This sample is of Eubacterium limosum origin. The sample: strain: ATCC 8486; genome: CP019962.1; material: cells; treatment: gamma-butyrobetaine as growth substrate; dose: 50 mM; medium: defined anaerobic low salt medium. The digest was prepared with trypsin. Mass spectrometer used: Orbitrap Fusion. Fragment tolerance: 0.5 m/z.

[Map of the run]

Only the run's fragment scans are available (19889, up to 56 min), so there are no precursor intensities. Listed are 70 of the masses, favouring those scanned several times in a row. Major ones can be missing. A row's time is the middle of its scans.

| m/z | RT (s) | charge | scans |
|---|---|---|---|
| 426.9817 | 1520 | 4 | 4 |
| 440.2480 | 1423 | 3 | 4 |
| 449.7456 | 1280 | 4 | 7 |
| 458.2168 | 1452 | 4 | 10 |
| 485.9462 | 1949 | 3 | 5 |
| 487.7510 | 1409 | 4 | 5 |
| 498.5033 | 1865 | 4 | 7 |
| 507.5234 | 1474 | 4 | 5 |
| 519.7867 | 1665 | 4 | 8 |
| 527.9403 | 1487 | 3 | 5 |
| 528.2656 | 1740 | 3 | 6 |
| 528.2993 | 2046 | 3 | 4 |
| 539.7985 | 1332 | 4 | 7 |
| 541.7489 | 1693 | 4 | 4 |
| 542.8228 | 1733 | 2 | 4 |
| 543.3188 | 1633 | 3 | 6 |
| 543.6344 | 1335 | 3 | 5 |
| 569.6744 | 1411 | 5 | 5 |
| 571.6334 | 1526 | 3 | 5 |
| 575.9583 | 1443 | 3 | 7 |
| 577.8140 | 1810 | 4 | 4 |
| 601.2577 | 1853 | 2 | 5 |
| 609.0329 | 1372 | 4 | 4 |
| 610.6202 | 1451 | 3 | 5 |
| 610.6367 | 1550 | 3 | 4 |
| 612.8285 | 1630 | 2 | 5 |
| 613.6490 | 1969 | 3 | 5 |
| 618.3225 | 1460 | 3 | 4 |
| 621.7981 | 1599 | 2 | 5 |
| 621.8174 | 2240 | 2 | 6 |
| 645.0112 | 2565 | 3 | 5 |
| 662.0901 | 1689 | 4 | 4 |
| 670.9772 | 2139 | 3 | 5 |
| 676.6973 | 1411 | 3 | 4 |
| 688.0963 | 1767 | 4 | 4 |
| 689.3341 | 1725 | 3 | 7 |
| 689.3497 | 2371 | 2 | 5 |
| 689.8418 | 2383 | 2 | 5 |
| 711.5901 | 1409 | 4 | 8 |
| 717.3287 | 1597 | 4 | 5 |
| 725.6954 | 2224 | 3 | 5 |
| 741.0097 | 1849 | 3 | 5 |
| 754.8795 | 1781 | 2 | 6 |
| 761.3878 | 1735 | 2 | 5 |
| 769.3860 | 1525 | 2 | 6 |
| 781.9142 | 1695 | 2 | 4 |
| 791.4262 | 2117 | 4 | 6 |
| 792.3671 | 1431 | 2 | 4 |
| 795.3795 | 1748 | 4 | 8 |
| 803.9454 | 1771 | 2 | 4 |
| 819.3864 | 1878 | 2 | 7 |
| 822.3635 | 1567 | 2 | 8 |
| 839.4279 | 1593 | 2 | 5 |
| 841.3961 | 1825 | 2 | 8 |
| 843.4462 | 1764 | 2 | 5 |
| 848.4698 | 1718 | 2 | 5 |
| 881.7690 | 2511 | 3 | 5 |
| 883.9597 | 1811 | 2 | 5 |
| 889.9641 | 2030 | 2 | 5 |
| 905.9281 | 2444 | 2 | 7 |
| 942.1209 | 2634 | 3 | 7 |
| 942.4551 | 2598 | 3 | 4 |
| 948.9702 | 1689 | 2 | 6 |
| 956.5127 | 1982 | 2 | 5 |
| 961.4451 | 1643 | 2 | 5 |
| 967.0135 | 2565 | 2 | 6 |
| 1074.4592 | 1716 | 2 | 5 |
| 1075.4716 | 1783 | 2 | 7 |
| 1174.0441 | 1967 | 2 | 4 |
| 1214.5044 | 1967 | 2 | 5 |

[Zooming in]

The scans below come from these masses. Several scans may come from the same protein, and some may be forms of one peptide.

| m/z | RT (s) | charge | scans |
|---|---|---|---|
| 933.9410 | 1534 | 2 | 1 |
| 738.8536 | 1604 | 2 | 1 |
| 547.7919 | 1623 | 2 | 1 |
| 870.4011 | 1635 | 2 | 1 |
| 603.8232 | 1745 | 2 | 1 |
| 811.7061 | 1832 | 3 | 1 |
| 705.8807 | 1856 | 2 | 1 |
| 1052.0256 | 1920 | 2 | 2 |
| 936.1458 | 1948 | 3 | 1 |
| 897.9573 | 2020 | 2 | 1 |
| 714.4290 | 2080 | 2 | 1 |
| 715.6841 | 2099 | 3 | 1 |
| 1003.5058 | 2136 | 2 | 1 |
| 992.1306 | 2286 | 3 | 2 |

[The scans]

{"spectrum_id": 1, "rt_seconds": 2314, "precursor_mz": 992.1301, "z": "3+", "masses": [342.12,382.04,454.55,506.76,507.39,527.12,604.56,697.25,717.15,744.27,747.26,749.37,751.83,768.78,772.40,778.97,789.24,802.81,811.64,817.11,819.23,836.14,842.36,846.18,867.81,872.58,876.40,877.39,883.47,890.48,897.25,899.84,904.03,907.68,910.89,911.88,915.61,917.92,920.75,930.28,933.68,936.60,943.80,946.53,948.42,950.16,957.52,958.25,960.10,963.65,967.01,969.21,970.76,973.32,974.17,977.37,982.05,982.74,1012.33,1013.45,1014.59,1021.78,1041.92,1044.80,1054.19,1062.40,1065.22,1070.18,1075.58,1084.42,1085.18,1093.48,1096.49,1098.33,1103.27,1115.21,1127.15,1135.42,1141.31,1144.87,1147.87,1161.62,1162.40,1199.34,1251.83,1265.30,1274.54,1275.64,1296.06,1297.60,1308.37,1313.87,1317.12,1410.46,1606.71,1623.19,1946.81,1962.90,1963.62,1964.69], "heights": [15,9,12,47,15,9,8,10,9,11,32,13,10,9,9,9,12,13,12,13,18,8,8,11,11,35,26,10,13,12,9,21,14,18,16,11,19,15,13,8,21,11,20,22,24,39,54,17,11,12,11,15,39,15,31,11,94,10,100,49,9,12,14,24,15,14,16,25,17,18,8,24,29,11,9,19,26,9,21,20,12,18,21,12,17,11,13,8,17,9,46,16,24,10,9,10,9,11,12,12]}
What each peak is:
| m/z | ion |
|---|---|
| 342.12 | b3 |
| 506.76 | y10^2+ |
| 747.26 | y7 |
| 789.24 | b7 |
| 876.40 | b8 |
| 877.39 | b8 13C |
| 907.68 | y17^2+ |
| 982.05 | b18^2+ |
| 1012.33 | y10 |
| 1013.45 | y10 13C |
| 1021.78 | y19^2+ or b19-H2O^2+ |
| 1062.40 | b10 |
| 1070.18 | b20-H2O^2+ |
| 1093.48 | y21^2+ |
| 1096.49 | y11-NH3 |
| 1161.62 | b11 |
| 1274.54 | b12 |
| 1275.64 | b12 13C |
| 1297.60 | b25-H2O^2+ |
| 1317.12 | y25^2+ |
| 1962.90 | b18 |
Assignment: DLISSC(+57.02)LSGEVLDDLEDTPPAPEASSEK
Chance of being right: 0.90

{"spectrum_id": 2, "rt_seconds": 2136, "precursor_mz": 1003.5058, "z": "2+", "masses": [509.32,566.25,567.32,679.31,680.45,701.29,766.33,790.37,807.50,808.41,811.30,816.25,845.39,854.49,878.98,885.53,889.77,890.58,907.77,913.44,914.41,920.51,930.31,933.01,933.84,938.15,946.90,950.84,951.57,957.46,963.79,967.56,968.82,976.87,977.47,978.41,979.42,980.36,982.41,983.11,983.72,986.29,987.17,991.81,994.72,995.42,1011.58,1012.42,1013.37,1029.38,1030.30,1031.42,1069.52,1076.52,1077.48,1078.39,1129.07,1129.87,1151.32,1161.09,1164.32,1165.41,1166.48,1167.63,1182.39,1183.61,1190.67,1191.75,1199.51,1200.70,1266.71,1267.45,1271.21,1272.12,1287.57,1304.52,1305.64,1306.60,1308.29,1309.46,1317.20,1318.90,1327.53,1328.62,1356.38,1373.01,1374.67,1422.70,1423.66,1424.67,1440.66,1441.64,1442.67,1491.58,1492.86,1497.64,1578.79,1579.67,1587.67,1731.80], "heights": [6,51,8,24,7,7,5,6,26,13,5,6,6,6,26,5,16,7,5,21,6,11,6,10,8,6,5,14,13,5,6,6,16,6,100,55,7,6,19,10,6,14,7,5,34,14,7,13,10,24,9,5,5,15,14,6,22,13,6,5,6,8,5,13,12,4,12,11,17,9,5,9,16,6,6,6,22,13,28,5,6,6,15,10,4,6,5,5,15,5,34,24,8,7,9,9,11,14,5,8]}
What each peak is:
| m/z | ion |
|---|---|
| 509.32 | y4 |
| 566.25 | y5 |
| 567.32 | y5 13C |
| 679.31 | y6 |
| 680.45 | y6 13C |
| 701.29 | b6 |
| 790.37 | y7-NH3 |
| 807.50 | y7 |
| 808.41 | y7 13C |
| 816.25 | b7 |
| 854.49 | y15^2+ |
| 913.44 | b8-NH3 |
| 914.41 | b8-NH3 13C |
| 920.51 | y8 |
| 930.31 | b8 |
| 977.47 | y9 |
| 978.41 | y9 13C |
| 994.72 | precursor-H2O^2+ |
| 1012.42 | b9-NH3 |
| 1013.37 | b9-NH3 13C |
| 1029.38 | b9 |
| 1030.30 | b9 13C |
| 1076.52 | y10 |
| 1182.39 | b11-NH3 |
| 1190.67 | y11 |
| 1191.75 | y11 13C |
| 1199.51 | b11 |
| 1200.70 | b11 13C |
| 1287.57 | y12-H2O |
| 1305.64 | y12 |
| 1306.60 | y12 13C |
| 1327.53 | b12 |
| 1328.62 | b12 13C |
| 1422.70 | b13-H2O |
| 1423.66 | b13-NH3 |
| 1424.67 | b13-NH3 13C |
| 1440.66 | b13 |
| 1441.64 | b13 13C |
| 1497.64 | b14 |
| 1578.79 | y14 |
| 1731.80 | b16 |
Assignment: NLAESWDNVGLQIGSFQK
Chance of being right: 0.99

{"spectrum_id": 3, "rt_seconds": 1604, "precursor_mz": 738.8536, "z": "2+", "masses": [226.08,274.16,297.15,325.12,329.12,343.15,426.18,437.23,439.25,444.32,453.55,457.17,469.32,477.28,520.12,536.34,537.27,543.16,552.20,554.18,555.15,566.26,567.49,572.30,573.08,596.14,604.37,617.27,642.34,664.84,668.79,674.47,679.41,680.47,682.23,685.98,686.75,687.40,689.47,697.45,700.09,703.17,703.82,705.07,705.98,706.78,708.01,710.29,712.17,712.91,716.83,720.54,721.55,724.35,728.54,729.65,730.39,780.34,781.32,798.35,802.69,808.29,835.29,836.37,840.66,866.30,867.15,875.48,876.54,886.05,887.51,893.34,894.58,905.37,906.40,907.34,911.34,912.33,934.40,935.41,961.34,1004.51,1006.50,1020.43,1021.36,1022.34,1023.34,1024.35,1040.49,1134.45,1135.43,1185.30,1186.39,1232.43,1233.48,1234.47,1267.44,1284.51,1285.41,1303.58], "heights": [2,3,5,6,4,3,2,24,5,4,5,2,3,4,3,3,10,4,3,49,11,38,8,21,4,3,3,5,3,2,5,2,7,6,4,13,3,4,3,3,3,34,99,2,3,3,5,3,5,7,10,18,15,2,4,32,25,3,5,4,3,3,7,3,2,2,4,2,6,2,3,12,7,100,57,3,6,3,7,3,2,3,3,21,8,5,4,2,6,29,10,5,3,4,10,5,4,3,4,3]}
What each peak is:
| m/z | ion |
|---|---|
| 226.08 | b2-H2O |
| 274.16 | y2 |
| 325.12 | b3-H2O |
| 343.15 | b3 |
| 437.23 | y3 |
| 457.17 | b4 |
| 554.18 | b5-H2O |
| 566.26 | y4 |
| 572.30 | b5 |
| 679.41 | y5 |
| 729.65 | precursor-H2O^2+ |
| 780.34 | b7-H2O |
| 781.32 | b7-NH3 |
| 798.35 | b7 |
| 808.29 | y6 |
| 893.34 | b8-H2O |
| 905.37 | y7 |
| 906.40 | y7 13C |
| 911.34 | b8 |
| 912.33 | b8 13C |
| 1020.43 | y8 |
| 1021.36 | y8 13C |
| 1040.49 | b9 |
| 1134.45 | y9 |
| 1135.43 | y9 13C |
| 1233.48 | y10 |
| 1234.47 | y10 13C |
| 1284.51 | b11-H2O |
| 1285.41 | b11-NH3 |
Assignment: ENVNDPEIEYVR
Chance of being right: 0.99

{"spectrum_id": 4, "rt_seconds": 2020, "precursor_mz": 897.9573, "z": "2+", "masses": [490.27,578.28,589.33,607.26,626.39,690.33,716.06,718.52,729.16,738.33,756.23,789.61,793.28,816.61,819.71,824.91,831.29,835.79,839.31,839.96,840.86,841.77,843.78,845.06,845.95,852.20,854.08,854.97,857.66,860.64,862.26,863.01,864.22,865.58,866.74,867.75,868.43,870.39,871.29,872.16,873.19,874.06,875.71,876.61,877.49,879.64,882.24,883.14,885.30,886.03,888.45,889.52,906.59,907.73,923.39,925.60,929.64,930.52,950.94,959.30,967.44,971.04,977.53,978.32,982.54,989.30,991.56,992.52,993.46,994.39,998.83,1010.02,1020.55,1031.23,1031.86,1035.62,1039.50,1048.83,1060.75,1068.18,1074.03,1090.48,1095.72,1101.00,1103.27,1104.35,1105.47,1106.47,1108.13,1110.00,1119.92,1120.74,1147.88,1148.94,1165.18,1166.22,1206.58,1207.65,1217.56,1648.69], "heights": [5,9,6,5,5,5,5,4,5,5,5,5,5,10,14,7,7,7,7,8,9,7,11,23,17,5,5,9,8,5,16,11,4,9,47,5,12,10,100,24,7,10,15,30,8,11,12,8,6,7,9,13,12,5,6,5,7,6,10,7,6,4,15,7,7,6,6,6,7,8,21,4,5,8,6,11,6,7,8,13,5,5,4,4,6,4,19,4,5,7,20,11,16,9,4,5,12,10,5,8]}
What each peak is:
| m/z | ion |
|---|---|
| 490.27 | b4 |
| 578.28 | y5 |
| 589.33 | b5 |
| 690.33 | b6 |
| 819.71 | y7 |
| 871.29 | b9-H2O |
| 872.16 | b9-H2O 13C |
| 906.59 | y8 |
| 907.73 | y8 13C |
| 977.53 | y9 |
| 1105.47 | y11 |
| 1106.47 | y11 13C |
| 1206.58 | y12 |
| 1207.65 | y12 13C |
| 1217.56 | b12 |
| 1648.69 | b16 |
Assignment: M(+15.99)VQDVTGAASQIFNAVK
Chance of being right: 0.99

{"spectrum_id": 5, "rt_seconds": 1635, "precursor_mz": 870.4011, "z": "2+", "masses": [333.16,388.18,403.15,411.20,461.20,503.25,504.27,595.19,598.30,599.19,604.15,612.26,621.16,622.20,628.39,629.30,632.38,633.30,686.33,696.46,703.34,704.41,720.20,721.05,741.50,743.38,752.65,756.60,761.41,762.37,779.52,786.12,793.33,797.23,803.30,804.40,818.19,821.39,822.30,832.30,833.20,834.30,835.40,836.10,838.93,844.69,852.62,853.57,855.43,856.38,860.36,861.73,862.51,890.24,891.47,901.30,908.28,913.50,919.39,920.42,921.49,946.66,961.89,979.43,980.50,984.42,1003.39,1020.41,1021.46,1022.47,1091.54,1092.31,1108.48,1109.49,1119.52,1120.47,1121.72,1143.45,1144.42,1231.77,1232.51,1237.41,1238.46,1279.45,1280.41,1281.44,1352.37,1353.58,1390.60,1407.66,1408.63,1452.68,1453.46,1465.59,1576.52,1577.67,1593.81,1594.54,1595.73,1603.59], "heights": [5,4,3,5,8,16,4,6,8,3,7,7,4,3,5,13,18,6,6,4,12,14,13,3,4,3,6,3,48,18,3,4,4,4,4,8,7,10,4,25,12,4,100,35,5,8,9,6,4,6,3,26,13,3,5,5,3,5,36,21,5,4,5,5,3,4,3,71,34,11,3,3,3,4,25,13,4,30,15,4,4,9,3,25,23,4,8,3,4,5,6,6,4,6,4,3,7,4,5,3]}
What each peak is:
| m/z | ion |
|---|---|
| 333.16 | b3 |
| 388.18 | y3 |
| 461.20 | b4 |
| 503.25 | y4 |
| 504.27 | y4 13C |
| 604.15 | b5-NH3 |
| 621.16 | b5 |
| 632.38 | y5 |
| 633.30 | y5 13C |
| 703.34 | b6-NH3 |
| 704.41 | y12^2+ |
| 720.20 | b6 |
| 721.05 | b6 13C |
| 743.38 | y6-H2O |
| 761.41 | y6 |
| 762.37 | y6 13C |
| 793.33 | a7 |
| 803.30 | b7-H2O |
| 804.40 | b7-NH3 |
| 821.39 | b7 |
| 822.30 | b7 13C |
| 832.30 | y7 |
| 833.20 | y7 13C |
| 891.47 | b8-NH3 |
| 901.30 | y8-H2O |
| 908.28 | b8 |
| 919.39 | y8 |
| 920.42 | y8 13C |
| 979.43 | b9 |
| 980.50 | b9 13C |
| 1003.39 | y9-NH3 |
| 1020.41 | y9 |
| 1021.46 | y9 13C |
| 1091.54 | b10-NH3 |
| 1108.48 | b10 |
| 1119.52 | y10 |
| 1120.47 | y10 13C |
| 1237.41 | b11 |
| 1238.46 | b11 13C |
| 1279.45 | y11 |
| 1280.41 | y11 13C |
| 1352.37 | b12 |
| 1390.60 | y12-NH3 |
| 1407.66 | y12 |
| 1465.59 | b13 |
| 1576.52 | b14-NH3 |
| 1577.67 | b14-NH3 13C |
| 1593.81 | b14 |
Assignment: FANQC(+57.02)VTSAEEDLQK
Chance of being right: 0.99

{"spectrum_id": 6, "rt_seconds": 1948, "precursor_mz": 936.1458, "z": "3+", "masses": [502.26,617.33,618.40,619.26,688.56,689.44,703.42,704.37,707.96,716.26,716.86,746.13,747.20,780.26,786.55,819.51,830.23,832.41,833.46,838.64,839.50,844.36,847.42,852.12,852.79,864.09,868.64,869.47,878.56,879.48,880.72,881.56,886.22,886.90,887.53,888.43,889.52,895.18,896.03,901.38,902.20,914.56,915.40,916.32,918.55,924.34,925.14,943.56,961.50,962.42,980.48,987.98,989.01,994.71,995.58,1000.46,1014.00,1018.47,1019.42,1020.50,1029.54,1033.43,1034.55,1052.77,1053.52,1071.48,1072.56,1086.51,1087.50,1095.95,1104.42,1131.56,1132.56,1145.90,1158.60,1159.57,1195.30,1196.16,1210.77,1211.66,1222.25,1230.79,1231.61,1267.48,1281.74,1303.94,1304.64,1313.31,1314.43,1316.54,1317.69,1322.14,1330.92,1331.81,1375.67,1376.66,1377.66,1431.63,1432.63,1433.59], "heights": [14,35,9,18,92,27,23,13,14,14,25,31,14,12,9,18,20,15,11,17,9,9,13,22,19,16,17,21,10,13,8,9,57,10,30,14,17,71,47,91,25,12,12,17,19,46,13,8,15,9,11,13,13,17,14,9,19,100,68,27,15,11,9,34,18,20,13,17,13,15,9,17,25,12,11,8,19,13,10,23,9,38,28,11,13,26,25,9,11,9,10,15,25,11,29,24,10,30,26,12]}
What each peak is:
| m/z | ion |
|---|---|
| 688.56 | y13^2+ |
| 703.42 | y7 |
| 704.37 | y7 13C |
| 716.26 | b14^2+ |
| 746.13 | y14^2+ |
| 819.51 | b8 |
| 832.41 | y8 |
| 838.64 | b16^2+ |
| 886.22 | b17-H2O^2+ |
| 889.52 | y17^2+ |
| 895.18 | b17^2+ |
| 916.32 | b9 |
| 961.50 | y9 |
| 962.42 | y9 13C |
| 987.98 | b19^2+ |
| 994.71 | y19^2+ |
| 1018.47 | y10 |
| 1019.42 | y10 13C |
| 1029.54 | b10 |
| 1052.77 | b20^2+ |
| 1131.56 | y11 |
| 1158.60 | b11 |
| 1159.57 | b11 13C |
| 1195.30 | b23^2+ |
| 1230.79 | b24^2+ |
| 1303.94 | y25^2+ |
| 1316.54 | b13 |
| 1330.92 | b26^2+ |
| 1375.67 | y13 |
| 1376.66 | y13 13C |
| 1431.63 | b14 |
| 1432.63 | b14 13C |
Assignment: TVGQGTFKPLEGTDPFIGEEGEVATVK
Chance of being right: 0.99

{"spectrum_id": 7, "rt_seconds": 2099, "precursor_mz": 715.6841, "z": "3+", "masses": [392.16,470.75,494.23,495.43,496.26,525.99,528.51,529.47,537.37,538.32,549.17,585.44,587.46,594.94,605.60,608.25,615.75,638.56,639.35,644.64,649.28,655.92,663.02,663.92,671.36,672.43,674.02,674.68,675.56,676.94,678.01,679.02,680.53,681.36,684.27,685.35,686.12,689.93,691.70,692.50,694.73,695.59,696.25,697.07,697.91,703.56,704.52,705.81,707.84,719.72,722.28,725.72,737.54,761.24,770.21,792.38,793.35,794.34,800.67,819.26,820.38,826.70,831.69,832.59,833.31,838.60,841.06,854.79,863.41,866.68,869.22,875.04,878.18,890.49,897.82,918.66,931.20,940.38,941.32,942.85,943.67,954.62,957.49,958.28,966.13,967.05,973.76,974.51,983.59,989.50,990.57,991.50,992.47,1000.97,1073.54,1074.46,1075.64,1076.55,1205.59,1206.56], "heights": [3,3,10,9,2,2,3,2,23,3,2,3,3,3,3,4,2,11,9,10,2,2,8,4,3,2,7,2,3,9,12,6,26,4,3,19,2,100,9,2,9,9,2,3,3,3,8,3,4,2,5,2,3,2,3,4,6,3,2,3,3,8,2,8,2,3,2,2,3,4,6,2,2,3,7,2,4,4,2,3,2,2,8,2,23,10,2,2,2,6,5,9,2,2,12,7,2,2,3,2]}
What each peak is:
| m/z | ion |
|---|---|
| 494.23 | y4 |
| 585.44 | b5 |
| 608.25 | y5 |
| 676.94 | b12^2+ |
| 722.28 | y6 |
| 793.35 | y7 |
| 794.34 | y7 13C |
| 819.26 | b7 |
| 826.70 | b15^2+ |
| 890.49 | b8 |
| 940.38 | y8 |
| 941.32 | y8 13C |
| 966.13 | y17^2+ |
| 989.50 | b9 |
| 1205.59 | b11 |
| 1206.56 | b11 13C |
Assignment: ITPLC(+57.02)SFAVSEFANNPSYK
Chance of being right: 0.90

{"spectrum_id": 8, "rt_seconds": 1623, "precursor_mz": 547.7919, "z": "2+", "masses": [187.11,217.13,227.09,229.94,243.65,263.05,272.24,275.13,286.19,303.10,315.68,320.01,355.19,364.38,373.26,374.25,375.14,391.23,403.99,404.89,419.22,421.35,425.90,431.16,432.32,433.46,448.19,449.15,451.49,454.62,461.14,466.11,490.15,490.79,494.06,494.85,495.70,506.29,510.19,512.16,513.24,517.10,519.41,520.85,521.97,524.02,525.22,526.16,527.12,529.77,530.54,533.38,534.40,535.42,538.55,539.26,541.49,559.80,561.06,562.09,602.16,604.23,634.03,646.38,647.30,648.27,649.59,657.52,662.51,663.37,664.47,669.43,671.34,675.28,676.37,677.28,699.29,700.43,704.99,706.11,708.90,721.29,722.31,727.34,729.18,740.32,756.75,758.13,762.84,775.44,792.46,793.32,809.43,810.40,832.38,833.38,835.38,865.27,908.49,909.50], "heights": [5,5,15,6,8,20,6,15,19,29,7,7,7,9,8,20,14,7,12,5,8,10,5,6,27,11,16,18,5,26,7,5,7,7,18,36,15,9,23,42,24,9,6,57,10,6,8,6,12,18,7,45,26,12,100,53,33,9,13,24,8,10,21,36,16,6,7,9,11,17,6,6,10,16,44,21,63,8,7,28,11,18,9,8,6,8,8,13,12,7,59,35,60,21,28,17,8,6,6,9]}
What each peak is:
| m/z | ion |
|---|---|
| 187.11 | b2 |
| 286.19 | b3 |
| 431.16 | b4-H2O |
| 432.32 | y4 |
| 449.15 | b4 |
| 512.16 | y9^2+ |
| 533.38 | y5 |
| 538.55 | precursor-H2O^2+ |
| 646.38 | y6 |
| 647.30 | y6 13C |
| 663.37 | b6 |
| 664.47 | b6 13C |
| 809.43 | y7 |
| 810.40 | y7 13C |
| 835.38 | b8 |
| 908.49 | y8 |
Assignment: ADVYITGDLK
Chance of being right: 0.99

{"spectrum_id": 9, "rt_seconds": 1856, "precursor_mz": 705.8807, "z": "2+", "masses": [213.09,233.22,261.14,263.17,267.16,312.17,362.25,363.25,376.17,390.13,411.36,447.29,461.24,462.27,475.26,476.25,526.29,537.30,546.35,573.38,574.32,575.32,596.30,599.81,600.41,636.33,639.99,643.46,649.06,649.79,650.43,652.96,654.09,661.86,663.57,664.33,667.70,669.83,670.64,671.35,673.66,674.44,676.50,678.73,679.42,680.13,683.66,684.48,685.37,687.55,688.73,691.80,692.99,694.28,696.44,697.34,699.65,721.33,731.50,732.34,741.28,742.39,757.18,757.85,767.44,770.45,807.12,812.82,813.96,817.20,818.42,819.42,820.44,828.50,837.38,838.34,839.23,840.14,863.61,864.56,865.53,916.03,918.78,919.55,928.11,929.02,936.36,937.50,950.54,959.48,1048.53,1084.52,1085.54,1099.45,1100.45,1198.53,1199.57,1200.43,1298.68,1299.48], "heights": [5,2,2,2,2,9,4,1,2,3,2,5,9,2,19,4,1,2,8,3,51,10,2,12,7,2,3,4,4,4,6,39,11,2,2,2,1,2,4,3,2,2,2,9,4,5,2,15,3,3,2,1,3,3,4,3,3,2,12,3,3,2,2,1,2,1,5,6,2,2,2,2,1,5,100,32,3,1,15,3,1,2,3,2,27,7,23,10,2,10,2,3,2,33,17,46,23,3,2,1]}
What each peak is:
| m/z | ion |
|---|---|
| 213.09 | b2 |
| 312.17 | b3 |
| 447.29 | a4 |
| 475.26 | b4 |
| 476.25 | b4 13C |
| 546.35 | a5 |
| 574.32 | b5 |
| 575.32 | b5 13C |
| 599.81 | y10^2+ |
| 671.35 | b6 |
| 770.45 | b7 |
| 837.38 | y7 |
| 838.34 | y7 13C |
| 936.36 | y8 |
| 937.50 | y8 13C |
| 1048.53 | b9 |
| 1099.45 | y9 |
| 1100.45 | y9 13C |
| 1198.53 | y10 |
| 1199.57 | y10 13C |
Assignment: IVVYVPVDYTDK
Chance of being right: 0.99

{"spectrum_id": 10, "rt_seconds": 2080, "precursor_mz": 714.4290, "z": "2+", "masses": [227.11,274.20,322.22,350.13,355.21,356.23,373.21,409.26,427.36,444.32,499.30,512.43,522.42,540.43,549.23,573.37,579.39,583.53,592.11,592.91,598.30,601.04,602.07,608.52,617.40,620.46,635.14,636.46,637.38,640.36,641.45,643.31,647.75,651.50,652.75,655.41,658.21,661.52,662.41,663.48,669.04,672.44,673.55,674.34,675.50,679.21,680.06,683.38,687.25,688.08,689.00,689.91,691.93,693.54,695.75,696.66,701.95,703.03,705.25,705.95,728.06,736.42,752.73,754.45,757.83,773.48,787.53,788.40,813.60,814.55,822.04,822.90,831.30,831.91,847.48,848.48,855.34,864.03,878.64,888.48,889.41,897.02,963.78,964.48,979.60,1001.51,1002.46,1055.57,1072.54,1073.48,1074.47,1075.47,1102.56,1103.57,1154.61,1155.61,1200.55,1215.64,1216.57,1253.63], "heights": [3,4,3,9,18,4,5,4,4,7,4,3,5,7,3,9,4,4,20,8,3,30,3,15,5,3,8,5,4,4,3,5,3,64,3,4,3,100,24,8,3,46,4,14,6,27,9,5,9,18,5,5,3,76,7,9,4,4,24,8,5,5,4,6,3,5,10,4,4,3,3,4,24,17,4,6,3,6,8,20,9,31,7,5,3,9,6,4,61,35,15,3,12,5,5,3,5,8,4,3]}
What each peak is:
| m/z | ion |
|---|---|
| 274.20 | y2 |
| 355.21 | y3-H2O |
| 373.21 | y3 |
| 409.26 | b4-H2O |
| 444.32 | y4 |
| 512.43 | a5 |
| 522.42 | b5-H2O |
| 540.43 | b5 |
| 573.37 | y5 |
| 608.52 | y11^2+ |
| 655.41 | b6 |
| 674.34 | y6 |
| 675.50 | y6 13C |
| 705.25 | precursor-H2O^2+ |
| 736.42 | b7-H2O |
| 754.45 | b7 |
| 773.48 | y7 |
| 855.34 | b8 |
| 888.48 | y8 |
| 889.41 | y8 13C |
| 1001.51 | y9 |
| 1002.46 | y9 13C |
| 1055.57 | b10 |
| 1102.56 | y10 |
| 1103.57 | y10 13C |
| 1154.61 | b11 |
| 1155.61 | b11 13C |
| 1215.64 | y11 |
| 1216.57 | y11 13C |
| 1253.63 | b12 |
Assignment: VLLTLDVTEAVVR
Chance of being right: 0.90

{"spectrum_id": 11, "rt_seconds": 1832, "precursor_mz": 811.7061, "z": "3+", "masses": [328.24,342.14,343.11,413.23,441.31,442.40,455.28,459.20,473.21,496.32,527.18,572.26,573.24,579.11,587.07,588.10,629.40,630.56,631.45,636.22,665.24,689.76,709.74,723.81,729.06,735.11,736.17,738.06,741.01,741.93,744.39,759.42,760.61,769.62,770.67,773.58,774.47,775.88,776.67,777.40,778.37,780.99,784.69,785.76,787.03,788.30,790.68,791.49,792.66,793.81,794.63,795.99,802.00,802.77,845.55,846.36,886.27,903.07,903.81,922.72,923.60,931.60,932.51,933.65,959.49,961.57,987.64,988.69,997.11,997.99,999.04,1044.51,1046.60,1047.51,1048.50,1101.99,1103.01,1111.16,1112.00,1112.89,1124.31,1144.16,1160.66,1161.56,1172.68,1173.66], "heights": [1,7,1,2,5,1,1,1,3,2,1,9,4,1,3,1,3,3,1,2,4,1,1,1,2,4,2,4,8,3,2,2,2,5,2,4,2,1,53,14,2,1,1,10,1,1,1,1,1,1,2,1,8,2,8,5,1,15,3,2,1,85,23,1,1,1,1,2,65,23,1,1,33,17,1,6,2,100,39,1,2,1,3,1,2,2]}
What each peak is:
| m/z | ion |
|---|---|
| 342.14 | b3 |
| 413.23 | a4 |
| 441.31 | b4 |
| 442.40 | b4 13C |
| 572.26 | b5 |
| 629.40 | b6 |
| 738.06 | y12^2+ |
| 744.39 | b7 |
| 773.58 | y13^2+ |
| 802.00 | y14^2+ |
| 845.55 | y15^2+ |
| 903.07 | y16^2+ |
| 931.60 | y17^2+ |
| 997.11 | y18^2+ |
| 1046.60 | y19^2+ |
| 1111.16 | y20^2+ |
| 1160.66 | y21^2+ |
Assignment: IVEVMGDSGAGFIGNYSHC(+57.02)TYR
Chance of being right: 0.99

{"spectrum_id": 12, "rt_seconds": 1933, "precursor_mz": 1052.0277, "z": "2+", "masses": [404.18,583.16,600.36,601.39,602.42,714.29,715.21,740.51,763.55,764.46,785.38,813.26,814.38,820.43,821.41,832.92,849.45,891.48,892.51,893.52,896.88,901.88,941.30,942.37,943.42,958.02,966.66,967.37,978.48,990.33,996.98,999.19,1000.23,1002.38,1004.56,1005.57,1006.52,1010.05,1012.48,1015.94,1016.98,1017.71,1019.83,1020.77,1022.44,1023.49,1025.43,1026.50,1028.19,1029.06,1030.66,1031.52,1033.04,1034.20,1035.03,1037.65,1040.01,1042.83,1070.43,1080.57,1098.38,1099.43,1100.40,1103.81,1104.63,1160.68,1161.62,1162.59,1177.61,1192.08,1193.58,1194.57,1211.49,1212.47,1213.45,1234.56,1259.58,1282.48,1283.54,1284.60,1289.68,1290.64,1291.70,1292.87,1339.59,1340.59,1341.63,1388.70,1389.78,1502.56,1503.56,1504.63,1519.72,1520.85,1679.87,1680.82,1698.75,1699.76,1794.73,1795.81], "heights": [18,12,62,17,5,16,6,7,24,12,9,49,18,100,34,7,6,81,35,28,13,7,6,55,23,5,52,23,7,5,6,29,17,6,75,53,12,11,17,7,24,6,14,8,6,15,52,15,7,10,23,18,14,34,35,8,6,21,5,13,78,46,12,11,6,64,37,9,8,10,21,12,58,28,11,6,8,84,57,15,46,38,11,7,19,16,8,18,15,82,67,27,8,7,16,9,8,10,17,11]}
What each peak is: no assignments
Assignment: no confident match

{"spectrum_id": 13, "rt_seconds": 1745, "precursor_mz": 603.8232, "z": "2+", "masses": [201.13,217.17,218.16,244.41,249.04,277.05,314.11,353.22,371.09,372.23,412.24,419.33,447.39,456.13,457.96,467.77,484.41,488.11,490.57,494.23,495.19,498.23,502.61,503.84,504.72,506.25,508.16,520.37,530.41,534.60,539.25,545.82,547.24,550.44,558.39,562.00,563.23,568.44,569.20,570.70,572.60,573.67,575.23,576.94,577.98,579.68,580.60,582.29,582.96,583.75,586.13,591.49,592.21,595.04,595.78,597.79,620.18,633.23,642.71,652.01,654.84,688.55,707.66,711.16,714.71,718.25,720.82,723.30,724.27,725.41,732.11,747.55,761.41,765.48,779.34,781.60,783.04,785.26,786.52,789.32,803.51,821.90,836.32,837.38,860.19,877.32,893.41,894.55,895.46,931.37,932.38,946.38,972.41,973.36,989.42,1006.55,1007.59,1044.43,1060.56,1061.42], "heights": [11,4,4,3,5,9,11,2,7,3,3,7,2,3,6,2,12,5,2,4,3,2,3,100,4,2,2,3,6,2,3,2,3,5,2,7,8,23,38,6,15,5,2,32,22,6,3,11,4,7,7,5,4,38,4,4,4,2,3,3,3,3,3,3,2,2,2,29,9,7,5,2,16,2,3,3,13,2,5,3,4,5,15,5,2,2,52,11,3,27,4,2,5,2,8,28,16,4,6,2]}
What each peak is:
| m/z | ion |
|---|---|
| 201.13 | b2 or y2-NH3 |
| 218.16 | y2 |
| 314.11 | b3 |
| 371.09 | b4 |
| 494.23 | y4 |
| 503.84 | y9^2+ |
| 568.44 | y10^2+ |
| 592.21 | y5-NH3 |
| 595.04 | precursor-H2O^2+ |
| 723.30 | y6 |
| 724.27 | y6 13C |
| 836.32 | y7 |
| 837.38 | y7 13C |
| 893.41 | y8 |
| 894.55 | y8 13C |
| 972.41 | b9-NH3 |
| 973.36 | b9-NH3 13C |
| 989.42 | b9 |
| 1006.55 | y9 |
| 1007.59 | y9 13C |
| 1060.56 | b10 |
| 1061.42 | b10 13C |
Assignment: AELGLNDYIAK
Chance of being right: 0.99

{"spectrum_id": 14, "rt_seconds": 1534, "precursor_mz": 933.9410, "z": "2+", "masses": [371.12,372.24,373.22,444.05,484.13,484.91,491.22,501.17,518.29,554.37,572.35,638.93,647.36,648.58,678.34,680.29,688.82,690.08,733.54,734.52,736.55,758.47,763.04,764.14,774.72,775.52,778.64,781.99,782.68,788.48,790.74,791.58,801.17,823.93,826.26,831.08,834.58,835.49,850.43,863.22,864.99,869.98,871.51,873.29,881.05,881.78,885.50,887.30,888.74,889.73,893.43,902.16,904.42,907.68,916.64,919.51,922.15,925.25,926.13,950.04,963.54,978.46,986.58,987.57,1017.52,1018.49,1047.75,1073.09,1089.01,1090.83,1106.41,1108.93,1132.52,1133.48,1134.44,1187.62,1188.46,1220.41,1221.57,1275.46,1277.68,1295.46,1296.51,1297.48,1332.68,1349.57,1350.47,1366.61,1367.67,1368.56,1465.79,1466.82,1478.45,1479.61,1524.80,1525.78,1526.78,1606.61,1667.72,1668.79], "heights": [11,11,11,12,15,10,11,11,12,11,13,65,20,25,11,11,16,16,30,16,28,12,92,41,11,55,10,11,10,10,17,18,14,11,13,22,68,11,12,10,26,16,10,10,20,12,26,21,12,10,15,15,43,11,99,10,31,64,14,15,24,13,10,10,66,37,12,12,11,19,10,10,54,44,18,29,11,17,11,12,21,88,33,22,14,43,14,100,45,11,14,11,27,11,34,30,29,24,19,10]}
What each peak is:
| m/z | ion |
|---|---|
| 484.13 | b5-NH3 |
| 501.17 | b5 |
| 518.29 | y4 |
| 572.35 | b6 |
| 647.36 | y5 |
| 733.54 | y12^2+ |
| 775.52 | y6 |
| 834.58 | y14^2+ |
| 850.43 | b8 |
| 904.42 | y7 |
| 925.25 | precursor-H2O^2+ |
| 963.54 | b9 |
| 1017.52 | y8 |
| 1018.49 | y8 13C |
| 1132.52 | y9 |
| 1133.48 | y9 13C |
| 1295.46 | y10 |
| 1296.51 | y10 13C |
| 1349.57 | b12 |
| 1350.47 | b12 13C |
| 1366.61 | y11 |
| 1367.67 | y11 13C |
| 1465.79 | y12 |
| 1466.82 | y12 13C |
| 1606.61 | b14 |
| 1667.72 | y14 |
| 1668.79 | y14 13C |
Assignment: AQSDVAYDIEKEEQNK
Chance of being right: 0.99

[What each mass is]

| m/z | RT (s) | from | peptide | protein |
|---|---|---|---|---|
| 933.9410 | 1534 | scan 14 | AQSDVAYDIEKEEQNK | Flotillin family protein (A0AAC9QX03) |
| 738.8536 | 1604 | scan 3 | ENVNDPEIEYVR | GTP cyclohydrolase 1 type 2 homolog (A0ABT5UKA8) |
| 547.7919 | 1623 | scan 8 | ADVYITGDLK | GTP cyclohydrolase 1 type 2 homolog (A0ABT5UKA8) |
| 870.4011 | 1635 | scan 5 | FANQC(+57.02)VTSAEEDLQK | Flotillin family protein (A0AAC9QX03) |
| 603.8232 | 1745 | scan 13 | AELGLNDYIAK | GTP cyclohydrolase 1 type 2 homolog (A0ABT5UKA8) |
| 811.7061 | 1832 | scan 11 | IVEVMGDSGAGFIGNYSHC(+57.02)TYR | GTP cyclohydrolase 1 type 2 homolog (A0ABT5UKA8) |
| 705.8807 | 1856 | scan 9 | IVVYVPVDYTDK | GTP cyclohydrolase 1 type 2 homolog (A0ABT5UKA8) |
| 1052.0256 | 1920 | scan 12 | unassigned | - |
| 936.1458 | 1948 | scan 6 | TVGQGTFKPLEGTDPFIGEEGEVATVK | GTP cyclohydrolase 1 type 2 homolog (A0ABT5UKA8) |
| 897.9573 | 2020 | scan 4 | M(+15.99)VQDVTGAASQIFNAVK | Flotillin family protein (A0AAC9QX03) |
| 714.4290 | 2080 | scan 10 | VLLTLDVTEAVVR | GTP cyclohydrolase 1 type 2 homolog (A0ABT5UKA8) |
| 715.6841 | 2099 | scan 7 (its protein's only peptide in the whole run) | ITPLC(+57.02)SFAVSEFANNPSYK | GNAT family N-acetyltransferase (A0AAC9W4H3) (rests on one peptide) |
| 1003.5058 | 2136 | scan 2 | NLAESWDNVGLQIGSFQK | GTP cyclohydrolase 1 type 2 homolog (A0ABT5UKA8) |
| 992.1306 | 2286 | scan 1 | DLISSC(+57.02)LSGEVLDDLEDTPPAPEASSEK | Flotillin family protein (A0AAC9QX03) |

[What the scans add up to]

- Scans 1, 4, 5 and 14: 4 peptides of Flotillin family protein (B2M23_17155, A0AAC9QX03). These scans cover residues 161-175, 266-281, 408-424 and 433-460 of its 516 residues.
- Scans 2, 3, 6, 8, 9, 10, 11 and 13: 8 peptides of GTP cyclohydrolase 1 type 2 homolog (PTZ04_03100, A0ABT5UKA8). These scans cover residues 19-36, 41-53, 107-117, 138-198, 305-314 and 350-361 of its 372 residues.